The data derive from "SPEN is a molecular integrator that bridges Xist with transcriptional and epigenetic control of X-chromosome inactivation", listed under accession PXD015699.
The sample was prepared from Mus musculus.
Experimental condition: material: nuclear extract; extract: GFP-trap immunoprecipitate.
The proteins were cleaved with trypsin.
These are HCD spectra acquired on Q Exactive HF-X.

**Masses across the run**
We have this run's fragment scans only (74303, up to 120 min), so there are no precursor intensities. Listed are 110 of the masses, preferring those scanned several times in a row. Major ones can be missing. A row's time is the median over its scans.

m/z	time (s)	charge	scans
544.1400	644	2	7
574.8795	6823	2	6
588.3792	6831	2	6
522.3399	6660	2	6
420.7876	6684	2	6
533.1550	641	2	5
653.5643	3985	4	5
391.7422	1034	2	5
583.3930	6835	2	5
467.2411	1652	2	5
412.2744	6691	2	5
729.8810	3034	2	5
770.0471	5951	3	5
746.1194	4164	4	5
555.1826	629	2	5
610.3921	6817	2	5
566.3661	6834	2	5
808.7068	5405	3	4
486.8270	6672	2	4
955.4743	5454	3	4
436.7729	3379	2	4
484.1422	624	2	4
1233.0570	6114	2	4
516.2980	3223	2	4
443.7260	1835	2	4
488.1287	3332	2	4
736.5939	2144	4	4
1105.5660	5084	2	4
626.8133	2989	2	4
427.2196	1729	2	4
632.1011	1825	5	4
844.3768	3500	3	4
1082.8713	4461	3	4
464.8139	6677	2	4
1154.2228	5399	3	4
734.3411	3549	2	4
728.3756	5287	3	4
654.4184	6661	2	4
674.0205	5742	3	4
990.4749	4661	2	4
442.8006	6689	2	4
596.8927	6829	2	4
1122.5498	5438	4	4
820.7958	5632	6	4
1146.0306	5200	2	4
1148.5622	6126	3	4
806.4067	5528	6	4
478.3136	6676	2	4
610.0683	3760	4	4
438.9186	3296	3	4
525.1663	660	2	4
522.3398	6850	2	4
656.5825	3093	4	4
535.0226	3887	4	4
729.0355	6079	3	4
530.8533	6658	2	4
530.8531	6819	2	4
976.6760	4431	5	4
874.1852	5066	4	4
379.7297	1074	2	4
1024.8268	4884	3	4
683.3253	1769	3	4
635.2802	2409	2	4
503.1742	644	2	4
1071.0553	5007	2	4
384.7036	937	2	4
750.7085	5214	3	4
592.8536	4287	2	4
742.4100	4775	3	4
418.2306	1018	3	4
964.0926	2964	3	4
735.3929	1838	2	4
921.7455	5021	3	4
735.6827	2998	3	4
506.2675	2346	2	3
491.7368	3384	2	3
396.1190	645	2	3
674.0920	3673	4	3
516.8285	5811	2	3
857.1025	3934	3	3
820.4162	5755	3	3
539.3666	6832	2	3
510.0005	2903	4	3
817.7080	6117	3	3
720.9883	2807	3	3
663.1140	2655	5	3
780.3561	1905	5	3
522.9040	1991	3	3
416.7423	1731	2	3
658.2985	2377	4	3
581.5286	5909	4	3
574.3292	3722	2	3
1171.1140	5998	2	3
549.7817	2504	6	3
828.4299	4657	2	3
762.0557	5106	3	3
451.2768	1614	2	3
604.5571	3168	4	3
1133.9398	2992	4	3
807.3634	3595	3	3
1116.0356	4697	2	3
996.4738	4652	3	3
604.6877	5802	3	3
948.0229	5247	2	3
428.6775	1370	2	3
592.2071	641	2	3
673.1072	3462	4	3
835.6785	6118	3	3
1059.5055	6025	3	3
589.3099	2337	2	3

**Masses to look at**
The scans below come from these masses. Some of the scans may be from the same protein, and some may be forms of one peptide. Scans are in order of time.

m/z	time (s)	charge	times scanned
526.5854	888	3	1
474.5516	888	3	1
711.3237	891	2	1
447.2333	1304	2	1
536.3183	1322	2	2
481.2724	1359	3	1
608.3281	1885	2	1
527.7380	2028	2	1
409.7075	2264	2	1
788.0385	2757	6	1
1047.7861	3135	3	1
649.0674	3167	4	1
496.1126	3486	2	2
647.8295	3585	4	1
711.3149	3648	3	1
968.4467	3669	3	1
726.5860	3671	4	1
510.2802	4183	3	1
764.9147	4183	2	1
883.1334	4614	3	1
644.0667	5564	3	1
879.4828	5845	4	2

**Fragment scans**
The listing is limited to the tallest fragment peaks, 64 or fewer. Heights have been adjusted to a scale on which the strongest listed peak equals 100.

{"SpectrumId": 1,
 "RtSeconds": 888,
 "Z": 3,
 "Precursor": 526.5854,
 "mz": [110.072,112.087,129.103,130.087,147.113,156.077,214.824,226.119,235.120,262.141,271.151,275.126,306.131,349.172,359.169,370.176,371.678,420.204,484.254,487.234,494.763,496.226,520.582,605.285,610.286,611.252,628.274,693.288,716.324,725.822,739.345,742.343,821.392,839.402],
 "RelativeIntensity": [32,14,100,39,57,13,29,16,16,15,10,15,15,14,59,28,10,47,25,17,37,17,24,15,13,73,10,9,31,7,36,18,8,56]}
Fragment assignments: 147.113 -> y1; 262.141 -> y2; 349.172 -> y3; 605.285 -> y5; 742.343 -> y6; 371.678 -> y6^2; 839.402 -> y7; 420.204 -> y7^2; 484.254 -> y8^2; 610.286 -> y10^2; 359.169 -> b3; 496.226 -> b4; 611.252 -> b5; 306.131 -> b5^2; 739.345 -> b6; 370.176 -> b6^2; 487.234 -> b8^2; 716.324 -> b12^2; 129.103 -> y1-H2O; 130.087 -> y1-NH3; 821.392 -> y7-H2O; 520.582 -> prec-H2O^3; 235.120 -> int(PH); 110.072 -> H immonium; 112.087 -> R-NH3 immonium
Hits:
1. RSDHDKPHQQSDK [near certain]
Protein: Zinc finger CCCH domain-containing protein 4 (Zc3h4, Q6ZPZ3)

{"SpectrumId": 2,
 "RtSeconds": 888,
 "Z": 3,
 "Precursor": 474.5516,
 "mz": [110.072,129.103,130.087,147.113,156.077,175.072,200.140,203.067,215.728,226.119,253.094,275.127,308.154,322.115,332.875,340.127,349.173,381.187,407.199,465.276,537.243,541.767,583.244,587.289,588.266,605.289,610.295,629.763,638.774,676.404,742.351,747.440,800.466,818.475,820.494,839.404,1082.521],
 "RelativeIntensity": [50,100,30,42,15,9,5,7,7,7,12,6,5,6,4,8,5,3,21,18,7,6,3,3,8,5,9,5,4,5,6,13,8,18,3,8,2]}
Compared with scan 1, this peptide measures about 156.10 Da lighter. Recurring here: that scan's y1, y3, y5, y6, y7 and y10^2. Shifted by that mass: scan 1's b3 to 203.067 (b2 here), b4 to 340.127 (b3 here), b6 to 583.244 (b5 here).
Fragment assignments: 147.113 -> y1; 349.173 -> y3; 605.289 -> y5; 742.351 -> y6; 839.404 -> y7; 1082.521 -> y9; 541.767 -> y9^2; 610.295 -> y10^2; 407.199 -> y10^3; 203.067 -> b2; 340.127 -> b3; 583.244 -> b5; 537.243 -> b9^2; 129.103 -> y1-H2O; 130.087 -> y1-NH3; 588.266 -> y5-NH3; 322.115 -> b3-H2O; 629.763 -> b11-NH3^2; 175.072 -> a2; 253.094 -> int(DH); 381.187 -> int(HDK); 110.072 -> H immonium
Hits:
1. SDHDKPHQQSDK [near certain]
Protein: Zinc finger CCCH domain-containing protein 4 (Zc3h4, Q6ZPZ3)

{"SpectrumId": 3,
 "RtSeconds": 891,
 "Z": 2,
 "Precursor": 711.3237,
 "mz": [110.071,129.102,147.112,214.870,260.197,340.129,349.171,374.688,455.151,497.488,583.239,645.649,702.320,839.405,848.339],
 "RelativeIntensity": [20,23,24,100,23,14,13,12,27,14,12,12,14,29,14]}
Same neutral mass as scan 2, in a different charge state and at about the same time. Recurring here: scan 2's b3, b5, y1, y3 and y7.
Fragment assignments: 147.112 -> y1; 349.171 -> y3; 839.405 -> y7; 340.129 -> b3; 455.151 -> b4; 583.239 -> b5; 129.102 -> y1-H2O; 702.320 -> prec-H2O^2; 110.071 -> H immonium
Hits:
1. SDHDKPHQQSDK [very likely]
Protein: Zinc finger CCCH domain-containing protein 4 (Zc3h4, Q6ZPZ3)

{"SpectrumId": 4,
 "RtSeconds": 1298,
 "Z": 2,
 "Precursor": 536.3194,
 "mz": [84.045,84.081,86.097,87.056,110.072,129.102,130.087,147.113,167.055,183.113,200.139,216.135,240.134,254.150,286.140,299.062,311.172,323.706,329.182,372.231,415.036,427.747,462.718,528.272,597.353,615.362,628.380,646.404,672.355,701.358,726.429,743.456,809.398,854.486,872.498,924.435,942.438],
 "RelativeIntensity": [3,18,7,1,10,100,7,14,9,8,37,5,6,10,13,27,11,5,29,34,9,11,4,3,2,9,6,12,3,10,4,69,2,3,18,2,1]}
Fragment assignments: 147.113 -> y1; 646.404 -> y5; 323.706 -> y5^2; 743.456 -> y6; 372.231 -> y6^2; 872.498 -> y7; 200.139 -> b2; 329.182 -> b3; 129.102 -> y1-H2O; 130.087 -> y1-NH3; 726.429 -> y6-NH3; 854.486 -> y7-H2O; 427.747 -> y7-H2O^2; 183.113 -> b2-NH3; 311.172 -> b3-H2O; 597.353 -> int(PPFVR); 84.045 -> E-H2O immonium; 84.081 -> K-NH3 immonium
Hits:
1. AKEPPFVRK [near certain]
Protein: Zinc finger CCCH domain-containing protein 4 (Zc3h4, Q6ZPZ3)

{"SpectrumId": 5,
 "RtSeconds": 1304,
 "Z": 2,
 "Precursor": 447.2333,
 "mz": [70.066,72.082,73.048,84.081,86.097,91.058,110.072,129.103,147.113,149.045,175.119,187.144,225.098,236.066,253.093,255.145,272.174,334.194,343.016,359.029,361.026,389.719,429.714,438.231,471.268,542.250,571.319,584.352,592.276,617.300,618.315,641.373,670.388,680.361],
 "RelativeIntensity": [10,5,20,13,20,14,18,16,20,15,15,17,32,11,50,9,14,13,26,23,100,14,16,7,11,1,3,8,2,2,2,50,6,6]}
Fragment assignments: 175.119 -> y1; 272.174 -> y2; 471.268 -> y4; 584.352 -> y5; 641.373 -> y6; 389.719 -> y7^2; 253.093 -> b2; 255.145 -> y2-NH3; 225.098 -> a2; 438.231 -> prec-H2O^2; 70.066 -> P immonium; 86.097 -> L/I immonium; 110.072 -> H immonium
Hits:
1. DHGLQAPR [near certain]
Protein: Myc-associated zinc finger protein (Maz, A0A0U1RNL9)

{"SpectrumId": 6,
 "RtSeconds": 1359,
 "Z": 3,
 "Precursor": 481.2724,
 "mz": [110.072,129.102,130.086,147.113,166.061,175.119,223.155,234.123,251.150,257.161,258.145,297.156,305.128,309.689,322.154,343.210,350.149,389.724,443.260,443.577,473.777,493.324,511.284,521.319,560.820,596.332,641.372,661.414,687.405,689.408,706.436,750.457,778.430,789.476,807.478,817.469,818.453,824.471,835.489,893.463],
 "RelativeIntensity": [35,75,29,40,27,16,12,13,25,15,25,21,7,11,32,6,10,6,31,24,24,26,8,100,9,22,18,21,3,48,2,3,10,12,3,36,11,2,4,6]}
Relative to scan 5, this peptide measures about 548.34 Da heavier. Recurring here: scan 5's y1, y6 and y7^2.
Fragment assignments: 175.119 -> y1; 343.210 -> y3; 641.372 -> y6; 778.430 -> y7; 389.724 -> y7^2; 893.463 -> y8; 511.284 -> y9^2; 560.820 -> y10^2; 596.332 -> y11^2; 443.577 -> y12^3; 251.150 -> b2; 223.155 -> a2; 297.156 -> int(QAP); 110.072 -> H immonium
Hits:
1. IHAVKDHGLQAPR [near certain]
Protein: Myc-associated zinc finger protein (Maz, A0A0U1RNL9)

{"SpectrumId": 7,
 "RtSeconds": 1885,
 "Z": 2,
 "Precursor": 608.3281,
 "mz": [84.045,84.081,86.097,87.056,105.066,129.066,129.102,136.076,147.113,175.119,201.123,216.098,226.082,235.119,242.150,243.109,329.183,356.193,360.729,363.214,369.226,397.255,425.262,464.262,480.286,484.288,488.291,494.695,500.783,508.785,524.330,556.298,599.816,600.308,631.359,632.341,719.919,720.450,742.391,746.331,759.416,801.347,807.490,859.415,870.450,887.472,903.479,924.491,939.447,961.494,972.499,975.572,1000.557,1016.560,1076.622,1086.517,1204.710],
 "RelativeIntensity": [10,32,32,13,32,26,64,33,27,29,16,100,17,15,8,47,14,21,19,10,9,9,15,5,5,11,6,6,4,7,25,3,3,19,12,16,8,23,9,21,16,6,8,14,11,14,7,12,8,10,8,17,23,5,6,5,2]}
Fragment assignments: 147.113 -> y1; 397.255 -> y3; 484.288 -> y4; 631.359 -> y5; 759.416 -> y6; 887.472 -> y7; 1000.557 -> y8; 500.783 -> y8^2; 216.098 -> b2; 329.183 -> b3; 129.102 -> y1-H2O; 742.391 -> y6-NH3; 870.450 -> y7-NH3; 556.298 -> y9-NH3^2; 599.816 -> prec-NH3^2; 84.045 -> Q-NH3 immonium; 84.081 -> K-NH3 immonium; 86.097 -> L/I immonium
Hits:
1. SQLQQFSHIK [near certain]
Protein: Zinc finger CCCH domain-containing protein 4 (Zc3h4, Q6ZPZ3)

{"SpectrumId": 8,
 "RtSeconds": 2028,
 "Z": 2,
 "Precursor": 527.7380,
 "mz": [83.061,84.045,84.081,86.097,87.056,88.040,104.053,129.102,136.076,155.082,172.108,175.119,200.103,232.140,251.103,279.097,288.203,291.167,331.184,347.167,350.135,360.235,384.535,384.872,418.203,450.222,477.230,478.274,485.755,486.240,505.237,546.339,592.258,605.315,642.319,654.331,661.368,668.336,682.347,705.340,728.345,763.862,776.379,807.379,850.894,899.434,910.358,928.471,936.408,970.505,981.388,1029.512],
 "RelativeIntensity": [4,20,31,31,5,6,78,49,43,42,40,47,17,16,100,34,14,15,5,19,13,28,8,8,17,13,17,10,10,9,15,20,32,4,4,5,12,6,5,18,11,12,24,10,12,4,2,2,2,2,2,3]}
Fragment assignments: 291.167 -> y3; 477.230 -> y5; 592.258 -> y6; 705.340 -> y7; 776.379 -> y8; 279.097 -> b2; 350.135 -> b3; 129.102 -> y1-H2O; 88.040 -> a1; 251.103 -> a2; 84.045 -> E-H2O immonium; 84.081 -> K-NH3 immonium; 86.097 -> L/I immonium; 136.076 -> Y immonium
Hits:
1. DYALDGESGK [near certain]
Protein: Signal recognition particle subunit SRP68 (Srp68, Q8BMA6)

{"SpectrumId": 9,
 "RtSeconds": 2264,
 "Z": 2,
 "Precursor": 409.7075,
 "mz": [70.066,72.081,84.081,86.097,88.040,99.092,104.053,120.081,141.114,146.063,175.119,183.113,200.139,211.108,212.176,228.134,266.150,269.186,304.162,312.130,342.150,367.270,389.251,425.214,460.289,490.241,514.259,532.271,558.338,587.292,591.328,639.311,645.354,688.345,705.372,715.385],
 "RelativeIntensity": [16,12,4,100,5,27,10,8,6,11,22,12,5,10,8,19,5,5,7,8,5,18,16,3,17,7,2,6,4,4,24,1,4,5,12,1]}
Fragment assignments: no ion series assigned
Hits: not identified
Some peaks fit a peptide that may have been co-isolated: SSHIVDPWER, 3+, precursor 409.20. Ions: 175.119 -> y1; 304.162 -> y2; 312.130 -> b3; 425.214 -> b4; 490.241 -> y3; 587.292 -> y4; 639.311 -> b6

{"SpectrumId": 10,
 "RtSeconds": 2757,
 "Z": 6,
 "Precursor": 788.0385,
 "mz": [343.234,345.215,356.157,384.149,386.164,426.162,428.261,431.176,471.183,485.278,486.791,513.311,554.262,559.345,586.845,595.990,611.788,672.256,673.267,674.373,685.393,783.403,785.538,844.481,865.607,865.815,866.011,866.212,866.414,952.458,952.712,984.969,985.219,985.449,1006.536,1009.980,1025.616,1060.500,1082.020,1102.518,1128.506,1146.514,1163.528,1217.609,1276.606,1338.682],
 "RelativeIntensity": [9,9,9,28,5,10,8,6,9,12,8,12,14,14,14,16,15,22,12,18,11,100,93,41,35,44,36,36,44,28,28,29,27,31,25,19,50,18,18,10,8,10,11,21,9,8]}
Fragment assignments: no ion series assigned
Hits: not identified

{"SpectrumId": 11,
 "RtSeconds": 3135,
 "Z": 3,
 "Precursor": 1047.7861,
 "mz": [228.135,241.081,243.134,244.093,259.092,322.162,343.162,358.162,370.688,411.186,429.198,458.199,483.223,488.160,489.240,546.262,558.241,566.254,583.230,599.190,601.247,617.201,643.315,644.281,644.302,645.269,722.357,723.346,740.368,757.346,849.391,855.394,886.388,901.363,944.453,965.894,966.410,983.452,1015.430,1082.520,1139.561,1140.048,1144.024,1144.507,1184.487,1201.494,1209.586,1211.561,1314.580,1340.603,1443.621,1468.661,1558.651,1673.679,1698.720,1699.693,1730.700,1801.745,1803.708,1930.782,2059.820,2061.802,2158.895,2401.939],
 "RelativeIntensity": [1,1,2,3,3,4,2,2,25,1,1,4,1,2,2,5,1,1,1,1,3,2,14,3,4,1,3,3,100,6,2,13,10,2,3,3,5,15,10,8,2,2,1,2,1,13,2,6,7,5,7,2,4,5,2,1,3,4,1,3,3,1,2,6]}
Fragment assignments: 489.240 -> y4; 546.262 -> y5; 643.315 -> y6; 322.162 -> y6^2; 740.368 -> y7; 370.688 -> y7^2; 855.394 -> y8; 983.452 -> y9; 1082.520 -> y10; 1211.561 -> y11; 1340.603 -> y12; 1468.661 -> y14; 1698.720 -> y16; 458.199 -> b4; 757.346 -> b7; 886.388 -> b8; 1015.430 -> b9; 1201.494 -> b11; 601.247 -> b11^2; 1314.580 -> b12; 1443.621 -> b13; 1558.651 -> b14; 1673.679 -> b15; 1730.700 -> b16; 1801.745 -> b17; 901.363 -> b17^2; 1930.782 -> b18; 965.894 -> b18^2; 2059.820 -> b19; 2158.895 -> b20; 722.357 -> y7-H2O; 723.346 -> y7-NH3; 483.223 -> y9-H2O^2; 228.135 -> int(VQ); 241.081 -> int(EE-H2O); 243.134 -> int(EL); 244.093 -> int(QD); 259.092 -> int(EE); 343.162 -> int(VQD); 358.162 -> int(LED); 429.198 -> int(GELE); 566.254 -> int(PPGGQE)
Hits:
1. GREDGELEEGELEDDGAEEVQDPPGGQER [near certain]
Protein: a variant or close relative of Zinc finger CCCH domain-containing protein 4 (Zc3h4, Q6ZPZ3)

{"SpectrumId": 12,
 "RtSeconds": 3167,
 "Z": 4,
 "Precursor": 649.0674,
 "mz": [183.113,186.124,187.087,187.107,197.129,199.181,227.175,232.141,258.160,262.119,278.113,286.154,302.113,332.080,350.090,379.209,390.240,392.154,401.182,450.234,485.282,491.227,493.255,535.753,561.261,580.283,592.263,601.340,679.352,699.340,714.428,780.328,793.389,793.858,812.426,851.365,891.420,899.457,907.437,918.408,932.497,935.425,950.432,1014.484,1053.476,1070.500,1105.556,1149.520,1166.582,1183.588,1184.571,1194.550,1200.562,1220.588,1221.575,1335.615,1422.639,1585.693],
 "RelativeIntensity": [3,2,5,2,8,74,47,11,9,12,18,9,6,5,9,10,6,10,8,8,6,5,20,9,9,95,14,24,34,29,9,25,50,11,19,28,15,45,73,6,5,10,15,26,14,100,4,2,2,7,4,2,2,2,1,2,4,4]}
Fragment assignments: 390.240 -> y3; 601.340 -> y5; 714.428 -> y6; 1105.556 -> y9; 1220.588 -> y10; 1335.615 -> y11; 1422.639 -> y12; 1585.693 -> y13; 891.420 -> y15^2; 699.340 -> b6; 812.426 -> b7
Hits:
1. TSRPQELPVYSDDFEDLPNKSR [very likely]
Protein: Histone-lysine N-methyltransferase SETD2 (Setd2, E9Q5F9)
Looks chimeric with: LLYNNVSNFGR, 2+, precursor 648.84. Ions: 227.175 -> b2; 232.141 -> y2; 379.209 -> y3; 580.283 -> y5; 679.352 -> y6; 793.389 -> y7; 907.437 -> y8; 1070.500 -> y9; 1183.588 -> y10

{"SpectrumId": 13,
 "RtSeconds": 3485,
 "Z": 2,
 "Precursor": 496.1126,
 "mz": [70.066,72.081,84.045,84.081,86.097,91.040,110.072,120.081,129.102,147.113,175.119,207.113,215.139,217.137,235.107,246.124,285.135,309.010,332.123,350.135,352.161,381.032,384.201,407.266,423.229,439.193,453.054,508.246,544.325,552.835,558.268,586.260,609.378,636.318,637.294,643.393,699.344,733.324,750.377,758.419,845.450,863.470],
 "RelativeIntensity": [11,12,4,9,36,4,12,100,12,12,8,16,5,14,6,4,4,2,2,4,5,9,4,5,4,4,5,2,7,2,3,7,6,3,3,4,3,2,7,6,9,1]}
Fragment assignments: no ion series assigned
Hits: unidentified

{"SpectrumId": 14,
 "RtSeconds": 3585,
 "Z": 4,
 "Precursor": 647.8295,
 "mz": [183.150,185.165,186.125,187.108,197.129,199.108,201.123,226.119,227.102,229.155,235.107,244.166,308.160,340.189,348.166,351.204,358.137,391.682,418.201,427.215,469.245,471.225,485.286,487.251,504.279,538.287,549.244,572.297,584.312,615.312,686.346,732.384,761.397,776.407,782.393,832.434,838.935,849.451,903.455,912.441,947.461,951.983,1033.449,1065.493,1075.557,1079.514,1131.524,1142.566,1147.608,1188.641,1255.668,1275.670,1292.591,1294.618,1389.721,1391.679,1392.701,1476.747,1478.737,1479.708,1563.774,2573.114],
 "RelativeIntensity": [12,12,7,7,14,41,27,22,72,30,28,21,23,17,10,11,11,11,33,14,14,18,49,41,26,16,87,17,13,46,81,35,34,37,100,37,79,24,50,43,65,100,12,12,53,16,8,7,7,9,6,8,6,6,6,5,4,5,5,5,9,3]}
Fragment assignments: 418.201 -> y3; 549.244 -> y4; 761.397 -> y6; 832.434 -> y7; 947.461 -> y8; 1075.557 -> y9; 538.287 -> y9^2; 1188.641 -> y10; 1275.670 -> y11; 1389.721 -> y12; 1476.747 -> y13; 1563.774 -> y14; 782.393 -> y14^2; 838.935 -> y15^2; 903.455 -> y16^2; 951.983 -> y17^2; 487.251 -> b5; 615.312 -> b6; 308.160 -> b6^2; 686.346 -> b7; 912.441 -> b9; 226.119 -> b2-H2O; 227.102 -> b2-NH3; 469.245 -> b5-H2O; 186.125 -> int(KG); 187.108 -> int(SV); 201.123 -> int(IS); 340.189 -> int(PEI)
Hits:
1. DKGSVQAPEISSNSIKDALVMNER [near certain]
Protein: Histone-lysine N-methyltransferase SETD2 (Setd2, E9Q5F9)

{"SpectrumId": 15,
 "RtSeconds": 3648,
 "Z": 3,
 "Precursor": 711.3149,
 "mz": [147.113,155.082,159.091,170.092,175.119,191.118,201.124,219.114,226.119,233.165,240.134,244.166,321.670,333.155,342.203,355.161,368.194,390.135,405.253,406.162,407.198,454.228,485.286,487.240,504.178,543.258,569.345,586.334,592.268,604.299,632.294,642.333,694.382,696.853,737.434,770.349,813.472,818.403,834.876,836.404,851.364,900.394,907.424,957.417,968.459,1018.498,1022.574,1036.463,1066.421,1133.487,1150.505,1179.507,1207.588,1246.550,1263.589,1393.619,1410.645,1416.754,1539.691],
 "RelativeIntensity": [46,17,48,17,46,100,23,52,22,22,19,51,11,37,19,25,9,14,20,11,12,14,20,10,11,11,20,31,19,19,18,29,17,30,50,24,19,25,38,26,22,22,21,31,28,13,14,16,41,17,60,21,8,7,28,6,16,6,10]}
Fragment assignments: 147.113 -> y1; 407.198 -> y3; 907.424 -> y7; 1036.463 -> y8; 1150.505 -> y9; 1263.589 -> y10; 632.294 -> y10^2; 1410.645 -> y11; 1539.691 -> y12; 770.349 -> y12^2; 834.876 -> y13^2; 900.394 -> y14^2; 957.417 -> y15^2; 219.114 -> b2; 333.155 -> b3; 1133.487 -> y9-NH3; 1246.550 -> y10-NH3; 1393.619 -> y11-NH3; 191.118 -> a2; 390.135 -> int(MEE); 406.162 -> int(EEF); 504.178 -> int(NMEE)
Hits:
1. FANMEEFINEDKQEMEK [near certain]
Protein: NEDD4-binding protein 2-like 2 (N4bp2, F8VQG7)

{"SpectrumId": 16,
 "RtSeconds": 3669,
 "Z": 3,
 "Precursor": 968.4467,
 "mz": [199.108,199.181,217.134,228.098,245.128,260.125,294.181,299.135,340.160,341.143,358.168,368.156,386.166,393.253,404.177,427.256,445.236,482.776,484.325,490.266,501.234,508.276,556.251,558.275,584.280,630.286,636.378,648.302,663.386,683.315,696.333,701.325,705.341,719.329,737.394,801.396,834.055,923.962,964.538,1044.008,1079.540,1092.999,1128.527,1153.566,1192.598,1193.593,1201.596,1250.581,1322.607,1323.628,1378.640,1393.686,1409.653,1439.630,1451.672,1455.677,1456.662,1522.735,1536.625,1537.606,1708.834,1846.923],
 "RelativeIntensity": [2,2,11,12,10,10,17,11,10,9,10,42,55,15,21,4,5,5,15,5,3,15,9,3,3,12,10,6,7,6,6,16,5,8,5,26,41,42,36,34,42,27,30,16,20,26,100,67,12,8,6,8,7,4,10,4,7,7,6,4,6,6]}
Fragment assignments: 294.181 -> y2; 393.253 -> y3; 508.276 -> y4; 636.378 -> y5; 964.538 -> y9; 482.776 -> y9^2; 1393.686 -> y13; 1522.735 -> y14; 1846.923 -> y17; 923.962 -> y17^2; 1092.999 -> y20^2; 1128.527 -> y21^2; 1250.581 -> y23^2; 1322.607 -> y25^2; 260.125 -> b3; 404.177 -> b5; 501.234 -> b6; 648.302 -> b7; 719.329 -> b8; 490.266 -> y4-H2O; 1044.008 -> y20-H3PO4^2; 1079.540 -> y21-H3PO4^2; 1201.596 -> y23-H3PO4^2; 299.135 -> b4-H2O; 386.166 -> b5-H2O; 630.286 -> b7-H2O; 701.325 -> b8-H2O; 217.134 -> int(PF-CO); 245.128 -> int(PF)
Hits:
1. TGTGSPFAGNS[Phospho]PAREGEQDAGSLKDVFK [very likely]
Protein: Zinc finger CCCH domain-containing protein 4 (Zc3h4, Q6ZPZ3)

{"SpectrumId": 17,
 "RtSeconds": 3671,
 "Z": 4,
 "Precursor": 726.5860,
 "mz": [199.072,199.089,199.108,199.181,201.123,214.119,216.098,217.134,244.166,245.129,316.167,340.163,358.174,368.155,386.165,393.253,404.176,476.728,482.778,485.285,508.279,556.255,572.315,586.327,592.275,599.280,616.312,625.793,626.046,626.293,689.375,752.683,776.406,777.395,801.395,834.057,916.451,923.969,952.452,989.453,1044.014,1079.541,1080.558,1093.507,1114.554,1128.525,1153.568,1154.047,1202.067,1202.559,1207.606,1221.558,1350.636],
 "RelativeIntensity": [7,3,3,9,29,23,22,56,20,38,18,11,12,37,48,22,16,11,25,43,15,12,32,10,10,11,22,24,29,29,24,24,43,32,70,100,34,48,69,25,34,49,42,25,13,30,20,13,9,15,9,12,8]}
The same neutral mass as scan 16, at another charge and at about the same time. The peaks in common include that scan's b5, y3, y4, y9^2, y17^2 and y21^2.
Fragment assignments: 393.253 -> y3; 508.279 -> y4; 482.778 -> y9^2; 923.969 -> y17^2; 616.312 -> y17^3; 1128.525 -> y21^2; 752.683 -> y21^3; 1202.067 -> y22^2; 834.057 -> y23^3; 404.176 -> b5; 1044.014 -> y20-H3PO4^2; 1079.541 -> y21-H3PO4^2; 386.165 -> b5-H2O; 216.098 -> int(GTG); 316.167 -> int(PFA); 1202.559 -> y22^2+i
Hits:
1. TGTGSPFAGNS[Phospho]PAREGEQDAGSLKDVFK [very likely]
Protein: Zinc finger CCCH domain-containing protein 4 (Zc3h4, Q6ZPZ3)

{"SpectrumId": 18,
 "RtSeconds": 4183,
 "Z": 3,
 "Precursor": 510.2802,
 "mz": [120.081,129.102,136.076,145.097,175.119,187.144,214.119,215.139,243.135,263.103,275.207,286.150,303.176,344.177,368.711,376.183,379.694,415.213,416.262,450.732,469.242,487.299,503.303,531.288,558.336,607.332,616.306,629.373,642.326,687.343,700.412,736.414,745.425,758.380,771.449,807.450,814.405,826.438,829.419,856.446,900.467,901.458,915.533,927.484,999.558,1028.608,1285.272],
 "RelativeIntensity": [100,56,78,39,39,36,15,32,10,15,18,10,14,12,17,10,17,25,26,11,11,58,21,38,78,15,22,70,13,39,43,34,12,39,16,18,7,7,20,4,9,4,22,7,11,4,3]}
Fragment assignments: 175.119 -> y1; 303.176 -> y2; 416.262 -> y3; 487.299 -> y4; 558.336 -> y5; 629.373 -> y6; 700.412 -> y7; 771.449 -> y8; 607.332 -> y14^2; 616.306 -> b7; 687.343 -> b8; 758.380 -> b9; 829.419 -> b10; 900.467 -> b11; 286.150 -> y2-NH3; 214.119 -> int(AAA); 469.242 -> int(PASAAA); 120.081 -> F immonium
Hits:
1. FPASAAAAAAAAAALQR [near certain]
Protein: Transcription factor Sp5 (Sp5, Q9JHX2)

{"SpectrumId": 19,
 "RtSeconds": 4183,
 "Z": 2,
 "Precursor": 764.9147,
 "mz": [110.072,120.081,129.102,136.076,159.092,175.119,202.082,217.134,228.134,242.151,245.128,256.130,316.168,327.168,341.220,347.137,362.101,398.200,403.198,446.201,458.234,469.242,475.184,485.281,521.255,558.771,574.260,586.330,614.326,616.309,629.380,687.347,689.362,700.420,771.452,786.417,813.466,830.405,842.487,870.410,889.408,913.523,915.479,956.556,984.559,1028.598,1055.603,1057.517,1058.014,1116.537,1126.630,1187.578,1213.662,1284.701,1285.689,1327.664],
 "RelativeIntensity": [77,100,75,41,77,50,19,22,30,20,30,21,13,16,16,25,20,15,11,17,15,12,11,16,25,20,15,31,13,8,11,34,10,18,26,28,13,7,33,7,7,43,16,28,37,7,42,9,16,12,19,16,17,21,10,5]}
Same neutral mass as scan 18, at another charge and at about the same time. Shared peaks include that scan's b7, b8, y1, y6, y7 and y8.
Fragment assignments: 175.119 -> y1; 629.380 -> y6; 700.420 -> y7; 771.452 -> y8; 842.487 -> y9; 913.523 -> y10; 984.559 -> y11; 1055.603 -> y12; 1126.630 -> y13; 1213.662 -> y14; 1284.701 -> y15; 245.128 -> b2; 316.168 -> b3; 403.198 -> b4; 616.309 -> b7; 687.347 -> b8; 217.134 -> a2; 256.130 -> int(PAS); 327.168 -> int(PASA); 469.242 -> int(PASAAA); 120.081 -> F immonium
Hits:
1. FPASAAAAAAAAAALQR [near certain]
Protein: Transcription factor Sp5 (Sp5, Q9JHX2)

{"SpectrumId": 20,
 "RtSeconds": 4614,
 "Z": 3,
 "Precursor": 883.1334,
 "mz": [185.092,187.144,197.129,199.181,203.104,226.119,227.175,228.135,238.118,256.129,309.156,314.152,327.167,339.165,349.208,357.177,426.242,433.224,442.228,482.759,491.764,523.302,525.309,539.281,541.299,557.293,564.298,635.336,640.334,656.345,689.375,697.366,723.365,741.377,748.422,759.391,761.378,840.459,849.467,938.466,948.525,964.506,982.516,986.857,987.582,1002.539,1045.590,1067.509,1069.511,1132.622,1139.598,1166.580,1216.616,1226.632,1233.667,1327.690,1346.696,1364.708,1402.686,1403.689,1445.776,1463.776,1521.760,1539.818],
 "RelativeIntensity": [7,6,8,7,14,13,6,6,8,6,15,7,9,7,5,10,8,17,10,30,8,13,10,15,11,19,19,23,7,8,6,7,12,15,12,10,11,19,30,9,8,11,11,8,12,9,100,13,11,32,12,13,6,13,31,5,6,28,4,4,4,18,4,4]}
Fragment assignments: 349.208 -> y3; 564.298 -> y5; 635.336 -> y6; 748.422 -> y7; 849.467 -> y8; 1045.590 -> y10; 523.302 -> y10^2; 1132.622 -> y11; 1233.667 -> y12; 1364.708 -> y13; 1463.776 -> y14; 203.104 -> b2; 759.391 -> b8; 1346.696 -> y13-H2O; 1445.776 -> y14-H2O; 185.092 -> b2-H2O; 741.377 -> b8-H2O; 197.129 -> int(PV); 226.119 -> int(PQ); 238.118 -> int(PSA-H2O); 256.129 -> int(PSA); 309.156 -> int(PQT-H2O); 327.167 -> int(PQT); 357.177 -> int(TPSA); 557.293 -> int(PSATSL); 656.345 -> int(PQTVVM)
Hits:
1. TTPSATSLPQTVVMTSPVTLASQTTK [near certain]
Protein: Cyclic AMP-dependent transcription factor ATF-1 (Atf1, P81269)

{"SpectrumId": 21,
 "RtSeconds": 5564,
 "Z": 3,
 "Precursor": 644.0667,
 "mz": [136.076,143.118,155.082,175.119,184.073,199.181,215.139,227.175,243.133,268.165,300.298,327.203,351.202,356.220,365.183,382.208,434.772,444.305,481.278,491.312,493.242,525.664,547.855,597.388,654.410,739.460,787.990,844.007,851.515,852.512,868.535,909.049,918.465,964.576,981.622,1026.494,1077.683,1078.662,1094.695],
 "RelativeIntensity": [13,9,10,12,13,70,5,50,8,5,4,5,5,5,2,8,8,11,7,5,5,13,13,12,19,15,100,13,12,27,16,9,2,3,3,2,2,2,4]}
Fragment assignments: 175.119 -> y1; 444.305 -> y3; 868.535 -> y7; 434.772 -> y7^2; 981.622 -> y8; 491.312 -> y8^2; 1094.695 -> y9; 547.855 -> y9^2; 597.388 -> y10^2; 654.410 -> y11^2; 739.460 -> y13^2; 787.990 -> y14^2; 525.664 -> y14^3; 852.512 -> y15^2; 909.049 -> y16^2; 227.175 -> b2; 356.220 -> b3; 851.515 -> y7-NH3; 1077.683 -> y9-NH3; 844.007 -> y15-NH3^2; 199.181 -> a2; 155.082 -> int(PG); 215.139 -> int(LE-CO); 243.133 -> int(LE); 268.165 -> int(PGL); 327.203 -> int(LNV); 382.208 -> int(PGLN); 481.278 -> int(PGLNV)
Hits:
1. ILEPGLNVLIPVLDRIR [near certain]
Protein: Stomatin-like protein 2, mitochondrial (Stoml2, Q99JB2)

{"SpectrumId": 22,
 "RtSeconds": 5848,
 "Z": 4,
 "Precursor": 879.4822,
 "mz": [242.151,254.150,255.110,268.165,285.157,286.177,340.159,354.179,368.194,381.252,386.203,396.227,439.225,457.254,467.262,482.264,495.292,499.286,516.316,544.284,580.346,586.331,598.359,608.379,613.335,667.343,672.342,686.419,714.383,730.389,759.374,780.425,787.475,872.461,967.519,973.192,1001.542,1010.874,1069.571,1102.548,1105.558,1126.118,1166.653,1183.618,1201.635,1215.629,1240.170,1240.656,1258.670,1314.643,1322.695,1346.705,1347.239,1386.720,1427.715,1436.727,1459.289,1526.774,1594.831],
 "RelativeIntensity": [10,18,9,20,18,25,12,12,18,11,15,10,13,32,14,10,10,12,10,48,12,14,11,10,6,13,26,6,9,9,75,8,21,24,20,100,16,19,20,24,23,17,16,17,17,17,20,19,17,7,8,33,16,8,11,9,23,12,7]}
Fragment assignments: 516.316 -> y4; 686.419 -> y6; 787.475 -> y7; 1166.653 -> y10; 1594.831 -> y14; 1069.571 -> y19^2; 1126.118 -> y20^2; 1183.618 -> y21^2; 1240.170 -> y22^2; 1346.705 -> y24^2; 1459.289 -> y26^2; 973.192 -> y26^3; 1010.874 -> y27^3; 285.157 -> b3; 598.359 -> b6; 872.461 -> b24^3; 967.519 -> b27^3; 386.203 -> y3-NH3; 499.286 -> y4-NH3; 354.179 -> b4-H2O; 467.262 -> b5-H2O; 580.346 -> b6-H2O; 242.151 -> int(LQ); 268.165 -> int(LTA-H2O); 286.177 -> int(LTA); 667.343 -> int(PQNVLD)
Hits:
1. VNASLLPQNVLDLHGLHVDEAIEHLTAVLQQK [very likely]
Protein: NEDD4-binding protein 2-like 2 (N4bp2, F8VQG7)

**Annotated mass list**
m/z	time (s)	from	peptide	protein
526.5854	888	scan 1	RSDHDKPHQQSDK	Zc3h4
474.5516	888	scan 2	SDHDKPHQQSDK	Zc3h4
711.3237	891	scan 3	SDHDKPHQQSDK	Zc3h4
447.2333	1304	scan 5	DHGLQAPR	Maz
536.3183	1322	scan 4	AKEPPFVRK	Zc3h4
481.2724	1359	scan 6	IHAVKDHGLQAPR	Maz
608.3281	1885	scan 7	SQLQQFSHIK	Zc3h4
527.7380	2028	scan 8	DYALDGESGK	Srp68
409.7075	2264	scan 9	unlabelled	-
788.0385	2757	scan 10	unlabelled	-
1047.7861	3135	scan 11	GREDGELEEGELEDDGAEEVQDPPGGQER	a variant or close relative of Zc3h4
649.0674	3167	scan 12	TSRPQELPVYSDDFEDLPNKSR	Setd2
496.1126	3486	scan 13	unlabelled	-
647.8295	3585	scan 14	DKGSVQAPEISSNSIKDALVMNER	Setd2
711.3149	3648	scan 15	FANMEEFINEDKQEMEK	N4bp2
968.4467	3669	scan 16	TGTGSPFAGNS[Phospho]PAREGEQDAGSLKDVFK	Zc3h4
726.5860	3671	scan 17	TGTGSPFAGNS[Phospho]PAREGEQDAGSLKDVFK	Zc3h4
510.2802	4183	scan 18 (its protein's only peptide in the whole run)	FPASAAAAAAAAAALQR	Sp5 (rests on one peptide)
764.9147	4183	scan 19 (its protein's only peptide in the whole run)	FPASAAAAAAAAAALQR	Sp5 (rests on one peptide)
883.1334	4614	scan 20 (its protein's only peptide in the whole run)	TTPSATSLPQTVVMTSPVTLASQTTK	Atf1 (rests on one peptide)
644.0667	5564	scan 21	ILEPGLNVLIPVLDRIR	Stoml2
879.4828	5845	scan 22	VNASLLPQNVLDLHGLHVDEAIEHLTAVLQQK	N4bp2

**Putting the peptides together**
- Scans 1, 2, 3, 4, 7, 11, 16 and 17: 6 peptides of Zinc finger CCCH domain-containing protein 4 (Zc3h4, Q6ZPZ3) or of its close relatives.
- Scans 5 and 6: 2 peptides of Myc-associated zinc finger protein (Maz, A0A0U1RNL9). These scans cover residues 436-448 of its 493 residues.
- Scans 12 and 14: 2 peptides of Histone-lysine N-methyltransferase SETD2 (Setd2, E9Q5F9). These scans cover residues 1168-1189 and 1337-1360 of its 2537 residues.
- Scans 15 and 22: 2 peptides of NEDD4-binding protein 2-like 2 (N4bp2, F8VQG7). These scans cover residues 1236-1252 and 1589-1620 of its 1678 residues.